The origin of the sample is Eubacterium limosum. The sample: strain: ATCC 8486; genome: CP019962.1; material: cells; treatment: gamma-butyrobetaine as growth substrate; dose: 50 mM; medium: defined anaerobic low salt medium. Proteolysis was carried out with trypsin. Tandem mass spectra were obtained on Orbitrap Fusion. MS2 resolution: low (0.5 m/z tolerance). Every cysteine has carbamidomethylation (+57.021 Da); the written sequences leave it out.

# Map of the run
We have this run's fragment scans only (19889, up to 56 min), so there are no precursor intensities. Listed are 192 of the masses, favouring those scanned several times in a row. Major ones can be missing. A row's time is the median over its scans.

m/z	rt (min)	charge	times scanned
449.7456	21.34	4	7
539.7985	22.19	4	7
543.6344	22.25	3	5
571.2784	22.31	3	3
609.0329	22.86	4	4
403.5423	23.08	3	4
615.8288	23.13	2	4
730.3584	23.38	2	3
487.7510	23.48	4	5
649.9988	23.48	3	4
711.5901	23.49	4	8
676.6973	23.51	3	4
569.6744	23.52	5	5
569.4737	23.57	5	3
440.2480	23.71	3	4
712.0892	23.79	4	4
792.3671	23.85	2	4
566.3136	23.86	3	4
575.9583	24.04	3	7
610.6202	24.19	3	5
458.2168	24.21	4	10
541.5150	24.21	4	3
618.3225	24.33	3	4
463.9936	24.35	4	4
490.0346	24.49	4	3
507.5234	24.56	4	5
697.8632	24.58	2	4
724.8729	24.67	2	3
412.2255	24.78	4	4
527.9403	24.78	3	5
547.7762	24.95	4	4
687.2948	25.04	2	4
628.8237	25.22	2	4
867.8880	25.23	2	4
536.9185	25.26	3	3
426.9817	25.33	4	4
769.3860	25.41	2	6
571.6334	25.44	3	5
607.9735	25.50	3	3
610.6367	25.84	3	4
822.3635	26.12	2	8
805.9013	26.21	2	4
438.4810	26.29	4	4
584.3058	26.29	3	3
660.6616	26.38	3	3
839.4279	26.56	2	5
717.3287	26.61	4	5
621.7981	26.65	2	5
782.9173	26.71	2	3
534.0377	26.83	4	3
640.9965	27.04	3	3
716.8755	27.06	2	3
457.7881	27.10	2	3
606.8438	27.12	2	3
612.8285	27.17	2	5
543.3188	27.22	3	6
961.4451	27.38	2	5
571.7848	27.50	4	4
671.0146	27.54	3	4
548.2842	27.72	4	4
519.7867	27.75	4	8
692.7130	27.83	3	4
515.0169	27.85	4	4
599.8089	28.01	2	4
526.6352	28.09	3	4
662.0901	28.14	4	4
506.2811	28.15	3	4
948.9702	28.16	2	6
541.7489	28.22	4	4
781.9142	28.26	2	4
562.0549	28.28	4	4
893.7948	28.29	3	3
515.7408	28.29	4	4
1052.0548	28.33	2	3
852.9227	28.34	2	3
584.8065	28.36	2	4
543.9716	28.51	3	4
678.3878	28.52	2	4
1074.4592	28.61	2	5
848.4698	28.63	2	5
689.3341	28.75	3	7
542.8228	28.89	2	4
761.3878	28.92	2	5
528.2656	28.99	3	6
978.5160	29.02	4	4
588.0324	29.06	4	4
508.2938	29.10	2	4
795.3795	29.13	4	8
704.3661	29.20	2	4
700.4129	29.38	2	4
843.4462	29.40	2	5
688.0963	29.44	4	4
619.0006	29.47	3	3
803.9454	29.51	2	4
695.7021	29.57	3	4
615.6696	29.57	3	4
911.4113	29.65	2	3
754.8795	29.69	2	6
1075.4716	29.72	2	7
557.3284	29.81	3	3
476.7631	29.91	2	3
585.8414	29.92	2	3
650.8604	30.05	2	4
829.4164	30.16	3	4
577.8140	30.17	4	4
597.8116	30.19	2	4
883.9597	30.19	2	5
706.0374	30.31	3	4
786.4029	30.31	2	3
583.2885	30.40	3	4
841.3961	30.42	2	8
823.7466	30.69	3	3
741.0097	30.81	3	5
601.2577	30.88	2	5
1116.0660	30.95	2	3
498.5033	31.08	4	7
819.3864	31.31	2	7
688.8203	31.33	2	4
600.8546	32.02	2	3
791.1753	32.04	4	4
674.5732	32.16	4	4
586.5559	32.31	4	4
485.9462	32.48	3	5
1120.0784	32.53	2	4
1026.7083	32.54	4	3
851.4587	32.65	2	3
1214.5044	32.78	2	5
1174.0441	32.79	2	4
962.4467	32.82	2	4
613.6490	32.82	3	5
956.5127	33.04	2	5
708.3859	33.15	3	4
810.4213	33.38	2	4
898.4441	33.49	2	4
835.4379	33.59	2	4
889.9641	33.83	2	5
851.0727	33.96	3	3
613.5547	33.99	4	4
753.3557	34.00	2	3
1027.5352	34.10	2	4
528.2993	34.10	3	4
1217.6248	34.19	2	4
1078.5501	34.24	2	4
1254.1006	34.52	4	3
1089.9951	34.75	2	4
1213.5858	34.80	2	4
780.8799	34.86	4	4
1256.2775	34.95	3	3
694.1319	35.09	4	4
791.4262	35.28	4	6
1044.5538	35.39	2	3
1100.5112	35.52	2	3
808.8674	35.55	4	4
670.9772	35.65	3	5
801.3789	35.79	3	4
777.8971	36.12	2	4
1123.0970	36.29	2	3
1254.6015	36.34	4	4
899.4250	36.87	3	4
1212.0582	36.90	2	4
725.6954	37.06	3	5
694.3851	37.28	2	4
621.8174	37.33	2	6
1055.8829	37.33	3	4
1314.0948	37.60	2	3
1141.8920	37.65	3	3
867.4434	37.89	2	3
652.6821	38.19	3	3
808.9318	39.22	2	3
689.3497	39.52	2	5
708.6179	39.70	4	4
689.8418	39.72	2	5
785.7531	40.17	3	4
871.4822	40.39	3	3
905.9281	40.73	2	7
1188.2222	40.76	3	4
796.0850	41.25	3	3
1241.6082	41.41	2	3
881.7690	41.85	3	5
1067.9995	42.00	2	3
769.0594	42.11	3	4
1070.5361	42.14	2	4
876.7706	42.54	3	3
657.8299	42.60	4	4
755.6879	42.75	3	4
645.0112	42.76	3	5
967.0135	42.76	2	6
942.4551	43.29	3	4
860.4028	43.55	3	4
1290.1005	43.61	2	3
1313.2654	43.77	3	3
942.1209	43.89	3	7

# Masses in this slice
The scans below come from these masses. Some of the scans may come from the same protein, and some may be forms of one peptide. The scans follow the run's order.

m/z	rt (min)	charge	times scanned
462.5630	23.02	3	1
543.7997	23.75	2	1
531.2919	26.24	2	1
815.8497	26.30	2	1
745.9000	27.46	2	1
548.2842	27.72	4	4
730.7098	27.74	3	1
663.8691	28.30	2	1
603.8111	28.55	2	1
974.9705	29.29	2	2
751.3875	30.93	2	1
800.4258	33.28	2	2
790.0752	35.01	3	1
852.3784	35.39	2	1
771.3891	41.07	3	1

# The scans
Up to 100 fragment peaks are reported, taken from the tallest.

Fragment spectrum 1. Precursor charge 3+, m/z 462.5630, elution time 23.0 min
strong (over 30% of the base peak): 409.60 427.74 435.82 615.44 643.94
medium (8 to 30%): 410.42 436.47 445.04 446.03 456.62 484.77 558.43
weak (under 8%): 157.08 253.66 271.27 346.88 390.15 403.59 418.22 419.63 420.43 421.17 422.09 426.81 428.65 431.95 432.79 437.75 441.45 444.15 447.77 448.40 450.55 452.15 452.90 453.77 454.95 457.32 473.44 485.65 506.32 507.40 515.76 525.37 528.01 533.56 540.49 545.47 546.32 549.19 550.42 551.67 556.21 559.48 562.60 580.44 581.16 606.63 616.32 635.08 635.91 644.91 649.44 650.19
Top hit: VGNFYIADGHHR, probability 0.99
Protein: DUF1015 domain-containing protein (B2M23_00265, A0AAC9W1J9)
Annotation:
b3: 271.27
p-18^3: 456.62
y8^2: 484.77
y9^2: 558.43
b5: 581.16
y10^2: 615.44
y11^2: 643.94

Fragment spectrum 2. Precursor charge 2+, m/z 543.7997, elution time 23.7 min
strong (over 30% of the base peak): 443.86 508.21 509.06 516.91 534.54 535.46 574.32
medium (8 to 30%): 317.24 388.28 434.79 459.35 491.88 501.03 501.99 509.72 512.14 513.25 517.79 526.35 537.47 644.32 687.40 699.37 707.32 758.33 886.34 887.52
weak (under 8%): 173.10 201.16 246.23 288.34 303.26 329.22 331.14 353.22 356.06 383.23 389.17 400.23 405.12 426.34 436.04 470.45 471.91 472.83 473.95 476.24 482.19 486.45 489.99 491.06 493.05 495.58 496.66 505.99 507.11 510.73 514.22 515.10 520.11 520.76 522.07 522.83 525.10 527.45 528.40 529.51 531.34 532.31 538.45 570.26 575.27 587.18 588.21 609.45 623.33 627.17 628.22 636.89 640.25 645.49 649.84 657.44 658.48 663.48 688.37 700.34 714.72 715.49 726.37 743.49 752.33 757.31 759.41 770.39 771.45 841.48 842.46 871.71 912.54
Top hit: TVQALDAAAAR, probability 0.99
Protein: Alanine racemase (B2M23_14200, A0AAC9QVW3)
Annotation:
a2: 173.10
b2: 201.16
y2: 246.23
y3: 317.24
b3: 329.22
b4-17: 383.23
y4: 388.28
b4: 400.23
y9-18^2: 434.79
y9^2: 443.86
y5: 459.35
b5: 513.25
b5 iso1: 514.22
p-18^2: 534.54
y6: 574.32
y6 iso1: 575.27
y7: 687.40
y7 iso1: 688.37
b7: 699.37
b7 iso1: 700.34
y8: 758.33
y8 iso1: 759.41
b8: 770.39
b8 iso1: 771.45
b9: 841.48
b10: 912.54

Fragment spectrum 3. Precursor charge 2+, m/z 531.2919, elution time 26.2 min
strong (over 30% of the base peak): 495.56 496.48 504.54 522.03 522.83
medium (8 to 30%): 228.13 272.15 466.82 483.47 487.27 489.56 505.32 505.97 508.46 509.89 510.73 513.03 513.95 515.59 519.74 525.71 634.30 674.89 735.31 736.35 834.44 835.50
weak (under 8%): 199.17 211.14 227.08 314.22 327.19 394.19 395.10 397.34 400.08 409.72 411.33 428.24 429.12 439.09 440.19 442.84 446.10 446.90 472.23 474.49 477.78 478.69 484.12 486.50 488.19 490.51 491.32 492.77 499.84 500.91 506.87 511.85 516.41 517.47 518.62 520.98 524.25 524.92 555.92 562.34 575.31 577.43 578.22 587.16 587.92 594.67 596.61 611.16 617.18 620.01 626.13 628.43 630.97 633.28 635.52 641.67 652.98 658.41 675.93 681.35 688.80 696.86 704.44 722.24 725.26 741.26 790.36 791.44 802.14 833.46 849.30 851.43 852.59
Top hit: INVTFSQPR, probability 0.99
Protein: DUF2207 domain-containing protein (PTZ04_14355, A0ABT5UR45)
Annotation:
b2-17: 211.14
b2: 228.13
y2: 272.15
b3: 327.19
b4: 428.24
y4: 487.27
y4 iso1: 488.19
p-18^2: 522.03
b5: 575.31
y5: 634.30
y6: 735.31
y6 iso1: 736.35
b7: 790.36
b7 iso1: 791.44
y7: 834.44
y7 iso1: 835.50

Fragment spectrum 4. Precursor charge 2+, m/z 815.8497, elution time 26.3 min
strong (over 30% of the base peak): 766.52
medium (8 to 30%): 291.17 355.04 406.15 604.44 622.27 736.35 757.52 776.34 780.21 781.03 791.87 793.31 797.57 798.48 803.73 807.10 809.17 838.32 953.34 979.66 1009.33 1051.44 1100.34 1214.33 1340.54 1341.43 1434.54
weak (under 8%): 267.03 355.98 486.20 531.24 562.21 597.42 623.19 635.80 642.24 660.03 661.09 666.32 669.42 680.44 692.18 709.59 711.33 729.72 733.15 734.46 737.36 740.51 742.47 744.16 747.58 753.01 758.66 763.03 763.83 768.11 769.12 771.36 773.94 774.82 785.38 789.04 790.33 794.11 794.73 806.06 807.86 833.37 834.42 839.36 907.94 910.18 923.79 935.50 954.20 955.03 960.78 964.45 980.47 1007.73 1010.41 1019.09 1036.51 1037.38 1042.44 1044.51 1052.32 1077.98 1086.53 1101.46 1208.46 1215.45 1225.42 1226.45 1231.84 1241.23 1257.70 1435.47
Top hit: VPGYNFDTDSEN(+0.98)GSK, probability 0.98
Protein: DUF2207 domain-containing protein (PTZ04_14355, A0ABT5UR45)
Annotation:
y3: 291.17
y4: 406.15
b5: 531.24
y6: 622.27
y6 iso1: 623.19
y14-18^2: 757.52
y14^2: 766.52
b7-17: 776.34
b7: 793.31
p-18^2: 807.10
y8: 838.32
y8 iso1: 839.36
y9: 953.34
y9 iso1: 954.20
b9: 1009.33
b9 iso1: 1010.41
y10: 1100.34
y10 iso1: 1101.46
b11-17: 1208.46
y11: 1214.33
y11 iso1: 1215.45
b11: 1225.42
b11 iso1: 1226.45
b12: 1340.54
b12 iso1: 1341.43
y13: 1434.54
y13 iso1: 1435.47

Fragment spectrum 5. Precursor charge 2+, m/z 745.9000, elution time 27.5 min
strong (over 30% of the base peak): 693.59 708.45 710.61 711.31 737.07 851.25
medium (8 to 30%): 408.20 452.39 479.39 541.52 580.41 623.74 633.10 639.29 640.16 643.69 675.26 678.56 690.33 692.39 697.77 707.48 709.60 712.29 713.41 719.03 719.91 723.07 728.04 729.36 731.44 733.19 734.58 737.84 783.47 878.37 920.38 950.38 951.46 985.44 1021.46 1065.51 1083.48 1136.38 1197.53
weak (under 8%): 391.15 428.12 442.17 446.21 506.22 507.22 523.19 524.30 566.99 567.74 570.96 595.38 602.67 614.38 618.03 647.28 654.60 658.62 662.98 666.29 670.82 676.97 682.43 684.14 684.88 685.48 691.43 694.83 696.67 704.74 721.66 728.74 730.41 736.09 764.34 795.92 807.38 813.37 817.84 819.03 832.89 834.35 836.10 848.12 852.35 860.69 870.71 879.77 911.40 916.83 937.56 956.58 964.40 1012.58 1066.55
Top hit: LLQEEAVQTANFK, probability 0.99
Protein: Nuclease SbcCD subunit C (PTZ04_09470, A0ABT5UNZ2)
Annotation:
y3: 408.20
y4: 479.39
y5: 580.41
b5-18: 595.38
y11^2: 633.10
y6: 708.45
y6 iso1: 709.60
p-18^2: 737.07
b7: 783.47
y8: 878.37
b8: 911.40
b9: 1012.58
b10-18: 1065.51
b10: 1083.48
y10: 1136.38
b11: 1197.53

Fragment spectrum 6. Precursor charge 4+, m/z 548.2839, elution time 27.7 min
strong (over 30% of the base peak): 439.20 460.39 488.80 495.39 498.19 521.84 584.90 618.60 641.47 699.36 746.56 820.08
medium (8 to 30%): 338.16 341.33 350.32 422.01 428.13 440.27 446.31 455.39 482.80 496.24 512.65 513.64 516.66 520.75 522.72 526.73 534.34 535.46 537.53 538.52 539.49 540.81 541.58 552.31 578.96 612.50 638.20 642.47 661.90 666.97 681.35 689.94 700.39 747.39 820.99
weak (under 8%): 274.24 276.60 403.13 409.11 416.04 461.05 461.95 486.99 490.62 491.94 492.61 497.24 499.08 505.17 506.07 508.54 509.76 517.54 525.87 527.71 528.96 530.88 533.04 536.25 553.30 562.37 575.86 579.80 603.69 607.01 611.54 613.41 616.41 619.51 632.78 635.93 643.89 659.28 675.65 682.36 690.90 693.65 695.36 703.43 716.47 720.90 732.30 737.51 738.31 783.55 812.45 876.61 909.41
Top hit: IKHVDACNANTGPIFLTYR, probability 0.99
Protein: DUF1015 domain-containing protein (B2M23_00265, A0AAC9W1J9)
Annotation:
y2: 338.16
y5^2: 350.32
b12^3: 428.13
y3: 439.20
y3 iso1: 440.27
y7^2: 455.39
b13^3 or b4-18: 460.39
b14^3: 498.19
y9^2 or y4-18: 534.34
y4: 552.31
b16^3: 584.90
b17^3: 618.60
b12^2: 641.47
b13^2: 689.94
y5: 699.36
y5 iso1: 700.39
b14^2: 746.56
y6: 812.45
b15^2: 820.08
y7: 909.41

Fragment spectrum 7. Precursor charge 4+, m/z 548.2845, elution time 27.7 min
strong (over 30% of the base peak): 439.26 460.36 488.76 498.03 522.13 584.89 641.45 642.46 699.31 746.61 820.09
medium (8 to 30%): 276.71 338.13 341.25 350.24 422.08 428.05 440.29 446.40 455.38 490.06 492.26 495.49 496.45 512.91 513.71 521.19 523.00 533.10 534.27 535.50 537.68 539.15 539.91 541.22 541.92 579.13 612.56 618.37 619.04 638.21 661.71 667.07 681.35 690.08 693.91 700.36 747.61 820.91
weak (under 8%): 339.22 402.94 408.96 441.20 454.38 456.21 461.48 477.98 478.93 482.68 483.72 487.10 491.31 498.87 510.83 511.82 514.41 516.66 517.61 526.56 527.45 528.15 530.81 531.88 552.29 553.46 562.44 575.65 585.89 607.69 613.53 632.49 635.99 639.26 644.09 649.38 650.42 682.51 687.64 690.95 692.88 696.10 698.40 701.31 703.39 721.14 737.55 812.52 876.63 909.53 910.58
Same precursor as scan 6 and at about the same time. The peaks in common include that scan's y2, y3, y4, y5, y5^2, y6, y7 and y7^2.
Top hit: IKHVDACNANTGPIFLTYR, probability 0.99
Protein: DUF1015 domain-containing protein (B2M23_00265, A0AAC9W1J9)
Annotation:
y4^2: 276.71
y2: 338.13
y5^2: 350.24
y3: 439.26
y3 iso1: 440.29
y7^2: 455.38
b13^3 or b4-18: 460.36
b14^3: 498.03
y9^2 or y4-18: 534.27
y4: 552.29
b16^3: 584.89
b12^2: 641.45
b13^2: 690.08
y5: 699.31
y5 iso1: 700.36
b14^2: 746.61
y6: 812.52
b15^2: 820.09
y7: 909.53
y7 iso1: 910.58

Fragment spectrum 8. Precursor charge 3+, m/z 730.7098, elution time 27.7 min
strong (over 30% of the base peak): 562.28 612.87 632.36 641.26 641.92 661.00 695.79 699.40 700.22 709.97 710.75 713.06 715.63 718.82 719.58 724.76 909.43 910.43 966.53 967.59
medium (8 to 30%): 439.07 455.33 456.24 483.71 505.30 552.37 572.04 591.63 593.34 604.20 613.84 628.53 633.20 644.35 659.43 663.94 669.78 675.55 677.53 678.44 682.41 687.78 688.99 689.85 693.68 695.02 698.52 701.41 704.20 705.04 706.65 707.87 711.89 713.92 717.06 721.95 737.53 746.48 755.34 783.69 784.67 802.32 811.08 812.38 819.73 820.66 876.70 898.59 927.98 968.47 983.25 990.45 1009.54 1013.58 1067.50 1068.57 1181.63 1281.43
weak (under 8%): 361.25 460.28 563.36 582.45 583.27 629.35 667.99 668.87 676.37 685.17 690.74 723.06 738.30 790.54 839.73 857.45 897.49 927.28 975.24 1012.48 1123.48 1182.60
The same neutral mass as scan 6, at another charge and at about the same time. Shared peaks include that scan's b12^2, b14^2, y3, y4, y5, y6 and y7.
Top hit: IKHVDACNANTGPIFLTYR, probability 0.99
Protein: DUF1015 domain-containing protein (B2M23_00265, A0AAC9W1J9)
Annotation:
b3-18: 361.25
y3: 439.07
b9^2: 505.30
y4: 552.37
b10^2: 562.28
y10-18^2: 582.45
y10^2: 591.63
b5: 593.34
b11^2: 612.87
b12-18^2: 632.36
b12^2: 641.26
y5: 699.40
p-18^3: 724.76
b14-18^2: 737.53
b14^2: 746.48
y14-18^2: 790.54
b15-18^2: 811.08
y6: 812.38
b16^2: 876.70
y16-18^2: 897.49
y7: 909.43
y7 iso1: 910.43
b17^2: 927.28
y8: 966.53
y8 iso1: 967.59
y17^2: 975.24
b9: 1009.54
y9: 1067.50
y9 iso1: 1068.57
b10: 1123.48
y10: 1181.63
y10 iso1: 1182.60
b12: 1281.43

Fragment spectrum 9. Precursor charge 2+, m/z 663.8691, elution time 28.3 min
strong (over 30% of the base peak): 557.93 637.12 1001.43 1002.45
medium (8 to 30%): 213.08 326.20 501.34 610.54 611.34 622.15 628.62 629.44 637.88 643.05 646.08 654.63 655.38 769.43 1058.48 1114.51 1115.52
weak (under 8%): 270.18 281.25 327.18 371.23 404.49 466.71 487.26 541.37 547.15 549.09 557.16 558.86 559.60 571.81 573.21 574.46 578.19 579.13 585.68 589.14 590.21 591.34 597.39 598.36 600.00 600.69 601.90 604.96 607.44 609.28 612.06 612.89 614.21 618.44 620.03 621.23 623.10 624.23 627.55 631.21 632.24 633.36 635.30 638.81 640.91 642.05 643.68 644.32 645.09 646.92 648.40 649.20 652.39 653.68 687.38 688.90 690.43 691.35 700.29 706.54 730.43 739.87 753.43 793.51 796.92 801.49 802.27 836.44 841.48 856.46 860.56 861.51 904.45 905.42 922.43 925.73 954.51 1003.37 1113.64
Top hit: VILPSSGVYYTK, probability 0.99
Protein: Riboflavin biosynthesis protein (B2M23_19020, A0AAC9QXP7)
Annotation:
b2: 213.08
b3: 326.20
y9^2: 501.34
y10^2: 557.93
b6: 597.39
p-18^2: 654.63
b8: 753.43
y8: 904.45
y9: 1001.43
y9 iso1: 1002.45
y10: 1114.51
y10 iso1: 1115.52

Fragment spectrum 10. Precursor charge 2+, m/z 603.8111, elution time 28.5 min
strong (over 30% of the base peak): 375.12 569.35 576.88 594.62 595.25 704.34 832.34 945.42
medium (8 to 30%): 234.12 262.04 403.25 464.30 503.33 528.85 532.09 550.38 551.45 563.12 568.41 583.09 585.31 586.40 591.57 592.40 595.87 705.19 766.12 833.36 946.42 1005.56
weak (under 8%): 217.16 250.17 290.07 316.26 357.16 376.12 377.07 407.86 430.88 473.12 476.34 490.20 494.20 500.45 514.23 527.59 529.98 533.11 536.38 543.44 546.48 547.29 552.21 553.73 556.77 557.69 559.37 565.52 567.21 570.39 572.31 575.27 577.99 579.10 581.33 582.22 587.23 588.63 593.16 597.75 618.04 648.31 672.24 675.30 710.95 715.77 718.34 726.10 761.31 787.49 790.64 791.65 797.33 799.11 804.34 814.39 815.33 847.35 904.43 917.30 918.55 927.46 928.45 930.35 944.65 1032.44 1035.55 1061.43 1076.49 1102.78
Top hit: NFIQTAELDR, probability 0.99
Protein: DUF2207 domain-containing protein (PTZ04_14355, A0ABT5UR45)
Annotation:
a2: 234.12
b2: 262.04
y2: 290.07
b3-18: 357.16
b3: 375.12
b3 iso1: 376.12
y3: 403.25
y8-18^2: 464.30
b4: 503.33
y4-18: 514.23
y4: 532.09
y4 iso1: 533.11
y5-18: 585.31
p-18^2: 594.62
b6: 675.30
y6: 704.34
y6 iso1: 705.19
b7: 804.34
y7-18: 814.39
y7-17: 815.33
y7: 832.34
y7 iso1: 833.36
y8-18: 927.46
y8: 945.42
y8 iso1: 946.42
b9: 1032.44

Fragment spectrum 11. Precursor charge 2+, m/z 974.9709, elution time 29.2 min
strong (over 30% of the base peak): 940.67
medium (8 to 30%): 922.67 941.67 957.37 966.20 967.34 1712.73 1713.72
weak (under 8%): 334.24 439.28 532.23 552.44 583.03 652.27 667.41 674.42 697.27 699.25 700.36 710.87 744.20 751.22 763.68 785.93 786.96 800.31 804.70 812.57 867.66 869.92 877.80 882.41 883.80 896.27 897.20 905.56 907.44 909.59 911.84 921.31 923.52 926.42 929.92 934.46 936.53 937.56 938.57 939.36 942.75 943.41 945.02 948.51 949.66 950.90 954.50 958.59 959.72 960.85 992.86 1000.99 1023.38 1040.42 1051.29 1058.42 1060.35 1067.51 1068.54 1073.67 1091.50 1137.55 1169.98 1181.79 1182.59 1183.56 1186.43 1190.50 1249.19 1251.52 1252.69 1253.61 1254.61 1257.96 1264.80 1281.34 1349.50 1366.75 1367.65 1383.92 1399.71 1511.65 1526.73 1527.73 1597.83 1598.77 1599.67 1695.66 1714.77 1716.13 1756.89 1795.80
Relative to scan 6, this peptide measures about 241.18 Da lighter. Shared peaks include scan 6's y3, y4 and y7.
Top hit: HVDACNANTGPIFLTYR, probability 0.99
Protein: DUF1015 domain-containing protein (B2M23_00265, A0AAC9W1J9)
Annotation:
y3: 439.28
y4: 552.44
b6: 697.27
b7-17: 751.22
y7: 909.59
y8-18: 948.51
y8-18 iso1: 949.66
p-18^2: 966.20
b10: 1040.42
y10: 1181.79
y10 iso1: 1182.59
y11: 1252.69
y11 iso1: 1253.61
y12: 1366.75
y12 iso1: 1367.65
y13: 1526.73
y13 iso1: 1527.73
y14: 1597.83
y14 iso1: 1598.77
y15: 1712.73
y15 iso1: 1713.72

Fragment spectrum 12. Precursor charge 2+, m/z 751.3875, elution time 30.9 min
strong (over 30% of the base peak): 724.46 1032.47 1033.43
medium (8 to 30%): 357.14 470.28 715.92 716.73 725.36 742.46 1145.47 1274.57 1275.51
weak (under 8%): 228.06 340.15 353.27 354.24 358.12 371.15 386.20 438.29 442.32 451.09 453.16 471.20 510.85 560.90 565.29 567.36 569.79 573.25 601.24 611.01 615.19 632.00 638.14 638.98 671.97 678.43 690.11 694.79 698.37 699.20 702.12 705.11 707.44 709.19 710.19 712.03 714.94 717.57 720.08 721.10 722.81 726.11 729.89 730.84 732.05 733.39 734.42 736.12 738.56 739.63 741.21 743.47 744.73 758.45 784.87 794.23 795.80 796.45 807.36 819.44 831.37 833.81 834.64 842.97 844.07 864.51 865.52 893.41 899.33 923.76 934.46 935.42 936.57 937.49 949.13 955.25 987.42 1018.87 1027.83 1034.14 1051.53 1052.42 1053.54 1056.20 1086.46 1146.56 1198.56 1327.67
Top hit: VQELPADALNFER, probability 0.99
Protein: DUF2207 domain-containing protein (PTZ04_14355, A0ABT5UR45)
Annotation:
b2: 228.06
b3: 357.14
b3 iso1: 358.12
a4: 442.32
y3: 451.09
b4-17: 453.16
b4: 470.28
b4 iso1: 471.20
y4: 565.29
b5: 567.36
y5: 678.43
p-18^2: 742.46
y7: 864.51
y7 iso1: 865.52
y8: 935.42
y8 iso1: 936.57
b9: 937.49
y9: 1032.47
y9 iso1: 1033.43
b10: 1051.53
b10 iso1: 1052.42
y10: 1145.47
y10 iso1: 1146.56
b11: 1198.56
y11: 1274.57
y11 iso1: 1275.51

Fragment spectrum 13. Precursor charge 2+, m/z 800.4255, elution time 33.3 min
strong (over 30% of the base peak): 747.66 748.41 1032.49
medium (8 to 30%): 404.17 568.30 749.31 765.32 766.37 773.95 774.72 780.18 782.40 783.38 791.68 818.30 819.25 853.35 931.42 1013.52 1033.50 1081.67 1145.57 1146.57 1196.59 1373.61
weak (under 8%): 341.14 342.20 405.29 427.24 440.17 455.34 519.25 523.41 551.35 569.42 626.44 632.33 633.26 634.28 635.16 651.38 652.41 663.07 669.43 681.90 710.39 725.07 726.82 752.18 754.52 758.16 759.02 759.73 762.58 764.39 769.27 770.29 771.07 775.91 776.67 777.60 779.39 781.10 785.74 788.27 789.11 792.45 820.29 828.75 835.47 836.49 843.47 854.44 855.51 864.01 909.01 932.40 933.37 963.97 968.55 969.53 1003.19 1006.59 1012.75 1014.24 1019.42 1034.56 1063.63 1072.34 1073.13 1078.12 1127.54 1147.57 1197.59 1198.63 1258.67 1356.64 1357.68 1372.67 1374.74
Top hit: VQNLITLADLDCPK, probability 0.99
Protein: Alanine racemase (B2M23_14200, A0AAC9QVW3)
Annotation:
y3: 404.17
y3 iso1: 405.29
b4: 455.34
y4: 519.25
b5-17: 551.35
b5: 568.30
b5 iso1: 569.42
y5: 632.33
b6-18: 651.38
b6: 669.43
b7-18: 764.39
b7-17: 765.32
b7: 782.40
p-18^2: 791.68
y7: 818.30
y7 iso1: 819.25
b8-18: 835.47
b8: 853.35
b8 iso1: 854.44
y8: 931.42
y8 iso1: 932.40
b9: 968.55
y9: 1032.49
y9 iso1: 1033.50
b10-18: 1063.63
b10: 1081.67
y10-18: 1127.54
y10: 1145.57
y10 iso1: 1146.57
b11: 1196.59
b11 iso1: 1197.59
y11: 1258.67
b12: 1356.64
b12 iso1: 1357.68
y12: 1372.67

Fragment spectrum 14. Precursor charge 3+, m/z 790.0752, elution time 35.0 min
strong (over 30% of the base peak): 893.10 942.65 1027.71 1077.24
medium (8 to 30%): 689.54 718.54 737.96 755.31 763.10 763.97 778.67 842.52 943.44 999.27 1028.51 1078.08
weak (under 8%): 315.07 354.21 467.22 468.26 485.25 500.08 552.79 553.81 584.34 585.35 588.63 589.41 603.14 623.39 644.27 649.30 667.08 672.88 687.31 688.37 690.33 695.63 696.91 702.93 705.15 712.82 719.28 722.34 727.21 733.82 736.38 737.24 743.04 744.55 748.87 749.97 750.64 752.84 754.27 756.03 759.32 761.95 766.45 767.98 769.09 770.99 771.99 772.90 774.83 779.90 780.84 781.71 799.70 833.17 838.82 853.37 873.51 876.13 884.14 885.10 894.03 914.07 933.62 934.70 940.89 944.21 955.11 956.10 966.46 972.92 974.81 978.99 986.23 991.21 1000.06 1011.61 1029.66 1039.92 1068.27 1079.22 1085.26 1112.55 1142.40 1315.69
Top hit: SQVGLVTCTAIDEYLDNTIKK, probability 0.90
Protein: DUF1015 domain-containing protein (B2M23_00265, A0AAC9W1J9)
Annotation:
b3: 315.07
b5-18: 467.22
b5: 485.25
b6: 584.34
b6 iso1: 585.35
y6 or y19^3: 718.54
y20-18^3: 755.31
y14^2: 842.52
y15^2: 893.10
y16^2: 942.65
y17^2: 999.27
y18^2: 1027.71
y19^2: 1077.24

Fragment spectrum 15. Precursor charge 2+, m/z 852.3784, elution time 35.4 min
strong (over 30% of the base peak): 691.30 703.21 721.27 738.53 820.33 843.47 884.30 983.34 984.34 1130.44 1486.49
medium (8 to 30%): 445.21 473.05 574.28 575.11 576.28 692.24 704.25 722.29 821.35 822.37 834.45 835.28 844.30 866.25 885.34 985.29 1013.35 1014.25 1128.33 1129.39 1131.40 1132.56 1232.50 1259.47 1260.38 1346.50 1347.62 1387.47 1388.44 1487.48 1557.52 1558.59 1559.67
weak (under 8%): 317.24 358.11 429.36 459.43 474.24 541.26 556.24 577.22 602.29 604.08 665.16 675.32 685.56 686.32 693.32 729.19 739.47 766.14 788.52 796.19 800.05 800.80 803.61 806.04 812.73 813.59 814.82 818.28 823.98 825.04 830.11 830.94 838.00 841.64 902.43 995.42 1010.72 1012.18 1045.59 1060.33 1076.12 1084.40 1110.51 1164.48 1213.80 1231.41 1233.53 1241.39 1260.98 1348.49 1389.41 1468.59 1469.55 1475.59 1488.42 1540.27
Top hit: DLEDTFYEDMQVAK, probability 0.99
Protein: DUF2207 domain-containing protein (PTZ04_14355, A0ABT5UR45)
Annotation:
y3: 317.24
b3: 358.11
y4: 445.21
b4: 473.05
b5-18: 556.24
b5: 574.28
b5 iso1: 575.11
y5: 576.28
y5 iso1: 577.22
y6: 691.30
y6 iso1: 692.24
b6-18: 703.21
b6-18 iso1: 704.25
b6: 721.27
b6 iso1: 722.29
y12^2: 738.53
y7: 820.33
y7 iso1: 821.35
p-18^2: 843.47
b7-18: 866.25
b7: 884.30
b7 iso1: 885.34
y8: 983.34
y8 iso1: 984.34
b8-18: 995.42
b8: 1013.35
b8 iso1: 1014.25
b9-18: 1110.51
b9: 1128.33
y9: 1130.44
y9 iso1: 1131.40
b10-18: 1241.39
b10: 1259.47
b10 iso1: 1260.38
y11: 1346.50
y11 iso1: 1347.62
b11: 1387.47
b11 iso1: 1388.44
b12-18: 1468.59
y12: 1475.59
b12: 1486.49
b12 iso1: 1487.48
b13: 1557.52
b13 iso1: 1558.59

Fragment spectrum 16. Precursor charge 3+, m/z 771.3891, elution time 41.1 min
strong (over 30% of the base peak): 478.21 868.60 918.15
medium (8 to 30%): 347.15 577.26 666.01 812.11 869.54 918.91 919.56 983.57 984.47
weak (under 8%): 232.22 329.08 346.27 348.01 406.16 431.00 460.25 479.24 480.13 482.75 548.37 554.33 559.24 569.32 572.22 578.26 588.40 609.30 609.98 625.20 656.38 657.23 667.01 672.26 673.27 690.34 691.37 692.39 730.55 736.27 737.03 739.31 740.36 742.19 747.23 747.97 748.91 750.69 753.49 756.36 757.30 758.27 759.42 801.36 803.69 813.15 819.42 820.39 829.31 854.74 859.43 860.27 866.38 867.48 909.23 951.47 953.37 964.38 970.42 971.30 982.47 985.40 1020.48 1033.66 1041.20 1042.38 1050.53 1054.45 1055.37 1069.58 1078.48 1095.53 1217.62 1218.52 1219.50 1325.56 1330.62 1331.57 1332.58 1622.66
Top hit: VIAQDETPSLYLYELVMDGR, probability 0.99
Protein: DUF1015 domain-containing protein (B2M23_00265, A0AAC9W1J9)
Annotation:
y2: 232.22
y3: 347.15
y4-18: 460.25
y4: 478.21
y4 iso1: 479.24
y9^2: 548.37
y5-18: 559.24
y5: 577.26
y5 iso1: 578.26
b6: 656.38
b6 iso1: 657.23
b12^2: 666.01
y6: 690.34
y6 iso1: 691.37
b7: 757.30
b7 iso1: 758.27
b14^2: 812.11
y7: 819.42
y7 iso1: 820.39
b15^2: 868.60
b16^2: 918.15
y8: 982.47
b17^2: 983.57
b18^2: 1041.20
y18^2: 1050.53
b10: 1054.45
b10 iso1: 1055.37
b19^2: 1069.58
b11: 1217.62
b11 iso1: 1218.52
b12: 1330.62
b12 iso1: 1331.57

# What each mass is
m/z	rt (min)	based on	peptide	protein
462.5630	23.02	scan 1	VGNFYIADGHHR	DUF1015 domain-containing protein (A0AAC9W1J9)
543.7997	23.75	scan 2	TVQALDAAAAR	Alanine racemase (A0AAC9QVW3)
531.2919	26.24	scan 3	INVTFSQPR	DUF2207 domain-containing protein (A0ABT5UR45)
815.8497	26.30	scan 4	VPGYNFDTDSEN(+0.98)GSK	DUF2207 domain-containing protein (A0ABT5UR45)
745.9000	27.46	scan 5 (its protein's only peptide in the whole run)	LLQEEAVQTANFK	Nuclease SbcCD subunit C (A0ABT5UNZ2) (rests on one peptide)
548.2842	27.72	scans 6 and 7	IKHVDACNANTGPIFLTYR	DUF1015 domain-containing protein (A0AAC9W1J9)
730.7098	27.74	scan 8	IKHVDACNANTGPIFLTYR	DUF1015 domain-containing protein (A0AAC9W1J9)
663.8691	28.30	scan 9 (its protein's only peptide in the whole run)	VILPSSGVYYTK	Riboflavin biosynthesis protein (A0AAC9QXP7) (rests on one peptide)
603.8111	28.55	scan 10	NFIQTAELDR	DUF2207 domain-containing protein (A0ABT5UR45)
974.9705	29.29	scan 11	HVDACNANTGPIFLTYR	DUF1015 domain-containing protein (A0AAC9W1J9)
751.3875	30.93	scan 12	VQELPADALNFER	DUF2207 domain-containing protein (A0ABT5UR45)
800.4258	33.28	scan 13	VQNLITLADLDCPK	Alanine racemase (A0AAC9QVW3)
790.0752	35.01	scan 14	SQVGLVTCTAIDEYLDNTIKK	DUF1015 domain-containing protein (A0AAC9W1J9)
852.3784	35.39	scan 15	DLEDTFYEDMQVAK	DUF2207 domain-containing protein (A0ABT5UR45)
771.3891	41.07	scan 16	VIAQDETPSLYLYELVMDGR	DUF1015 domain-containing protein (A0AAC9W1J9)

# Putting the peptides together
- Scans 1, 6, 7, 8, 11, 14 and 16: 5 peptides of DUF1015 domain-containing protein (B2M23_00265, A0AAC9W1J9). These scans cover residues 81-121, 134-152 and 202-213 of its 413 residues.
- Scans 2 and 13: 2 peptides of Alanine racemase (B2M23_14200, A0AAC9QVW3). These scans cover residues 60-73 and 101-111 of its 353 residues.
- Scans 3, 4, 10, 12 and 15: 5 peptides of DUF2207 domain-containing protein (PTZ04_14355, A0ABT5UR45). These scans cover residues 52-60, 95-109, 320-332, 350-363 and 518-527 of its 634 residues.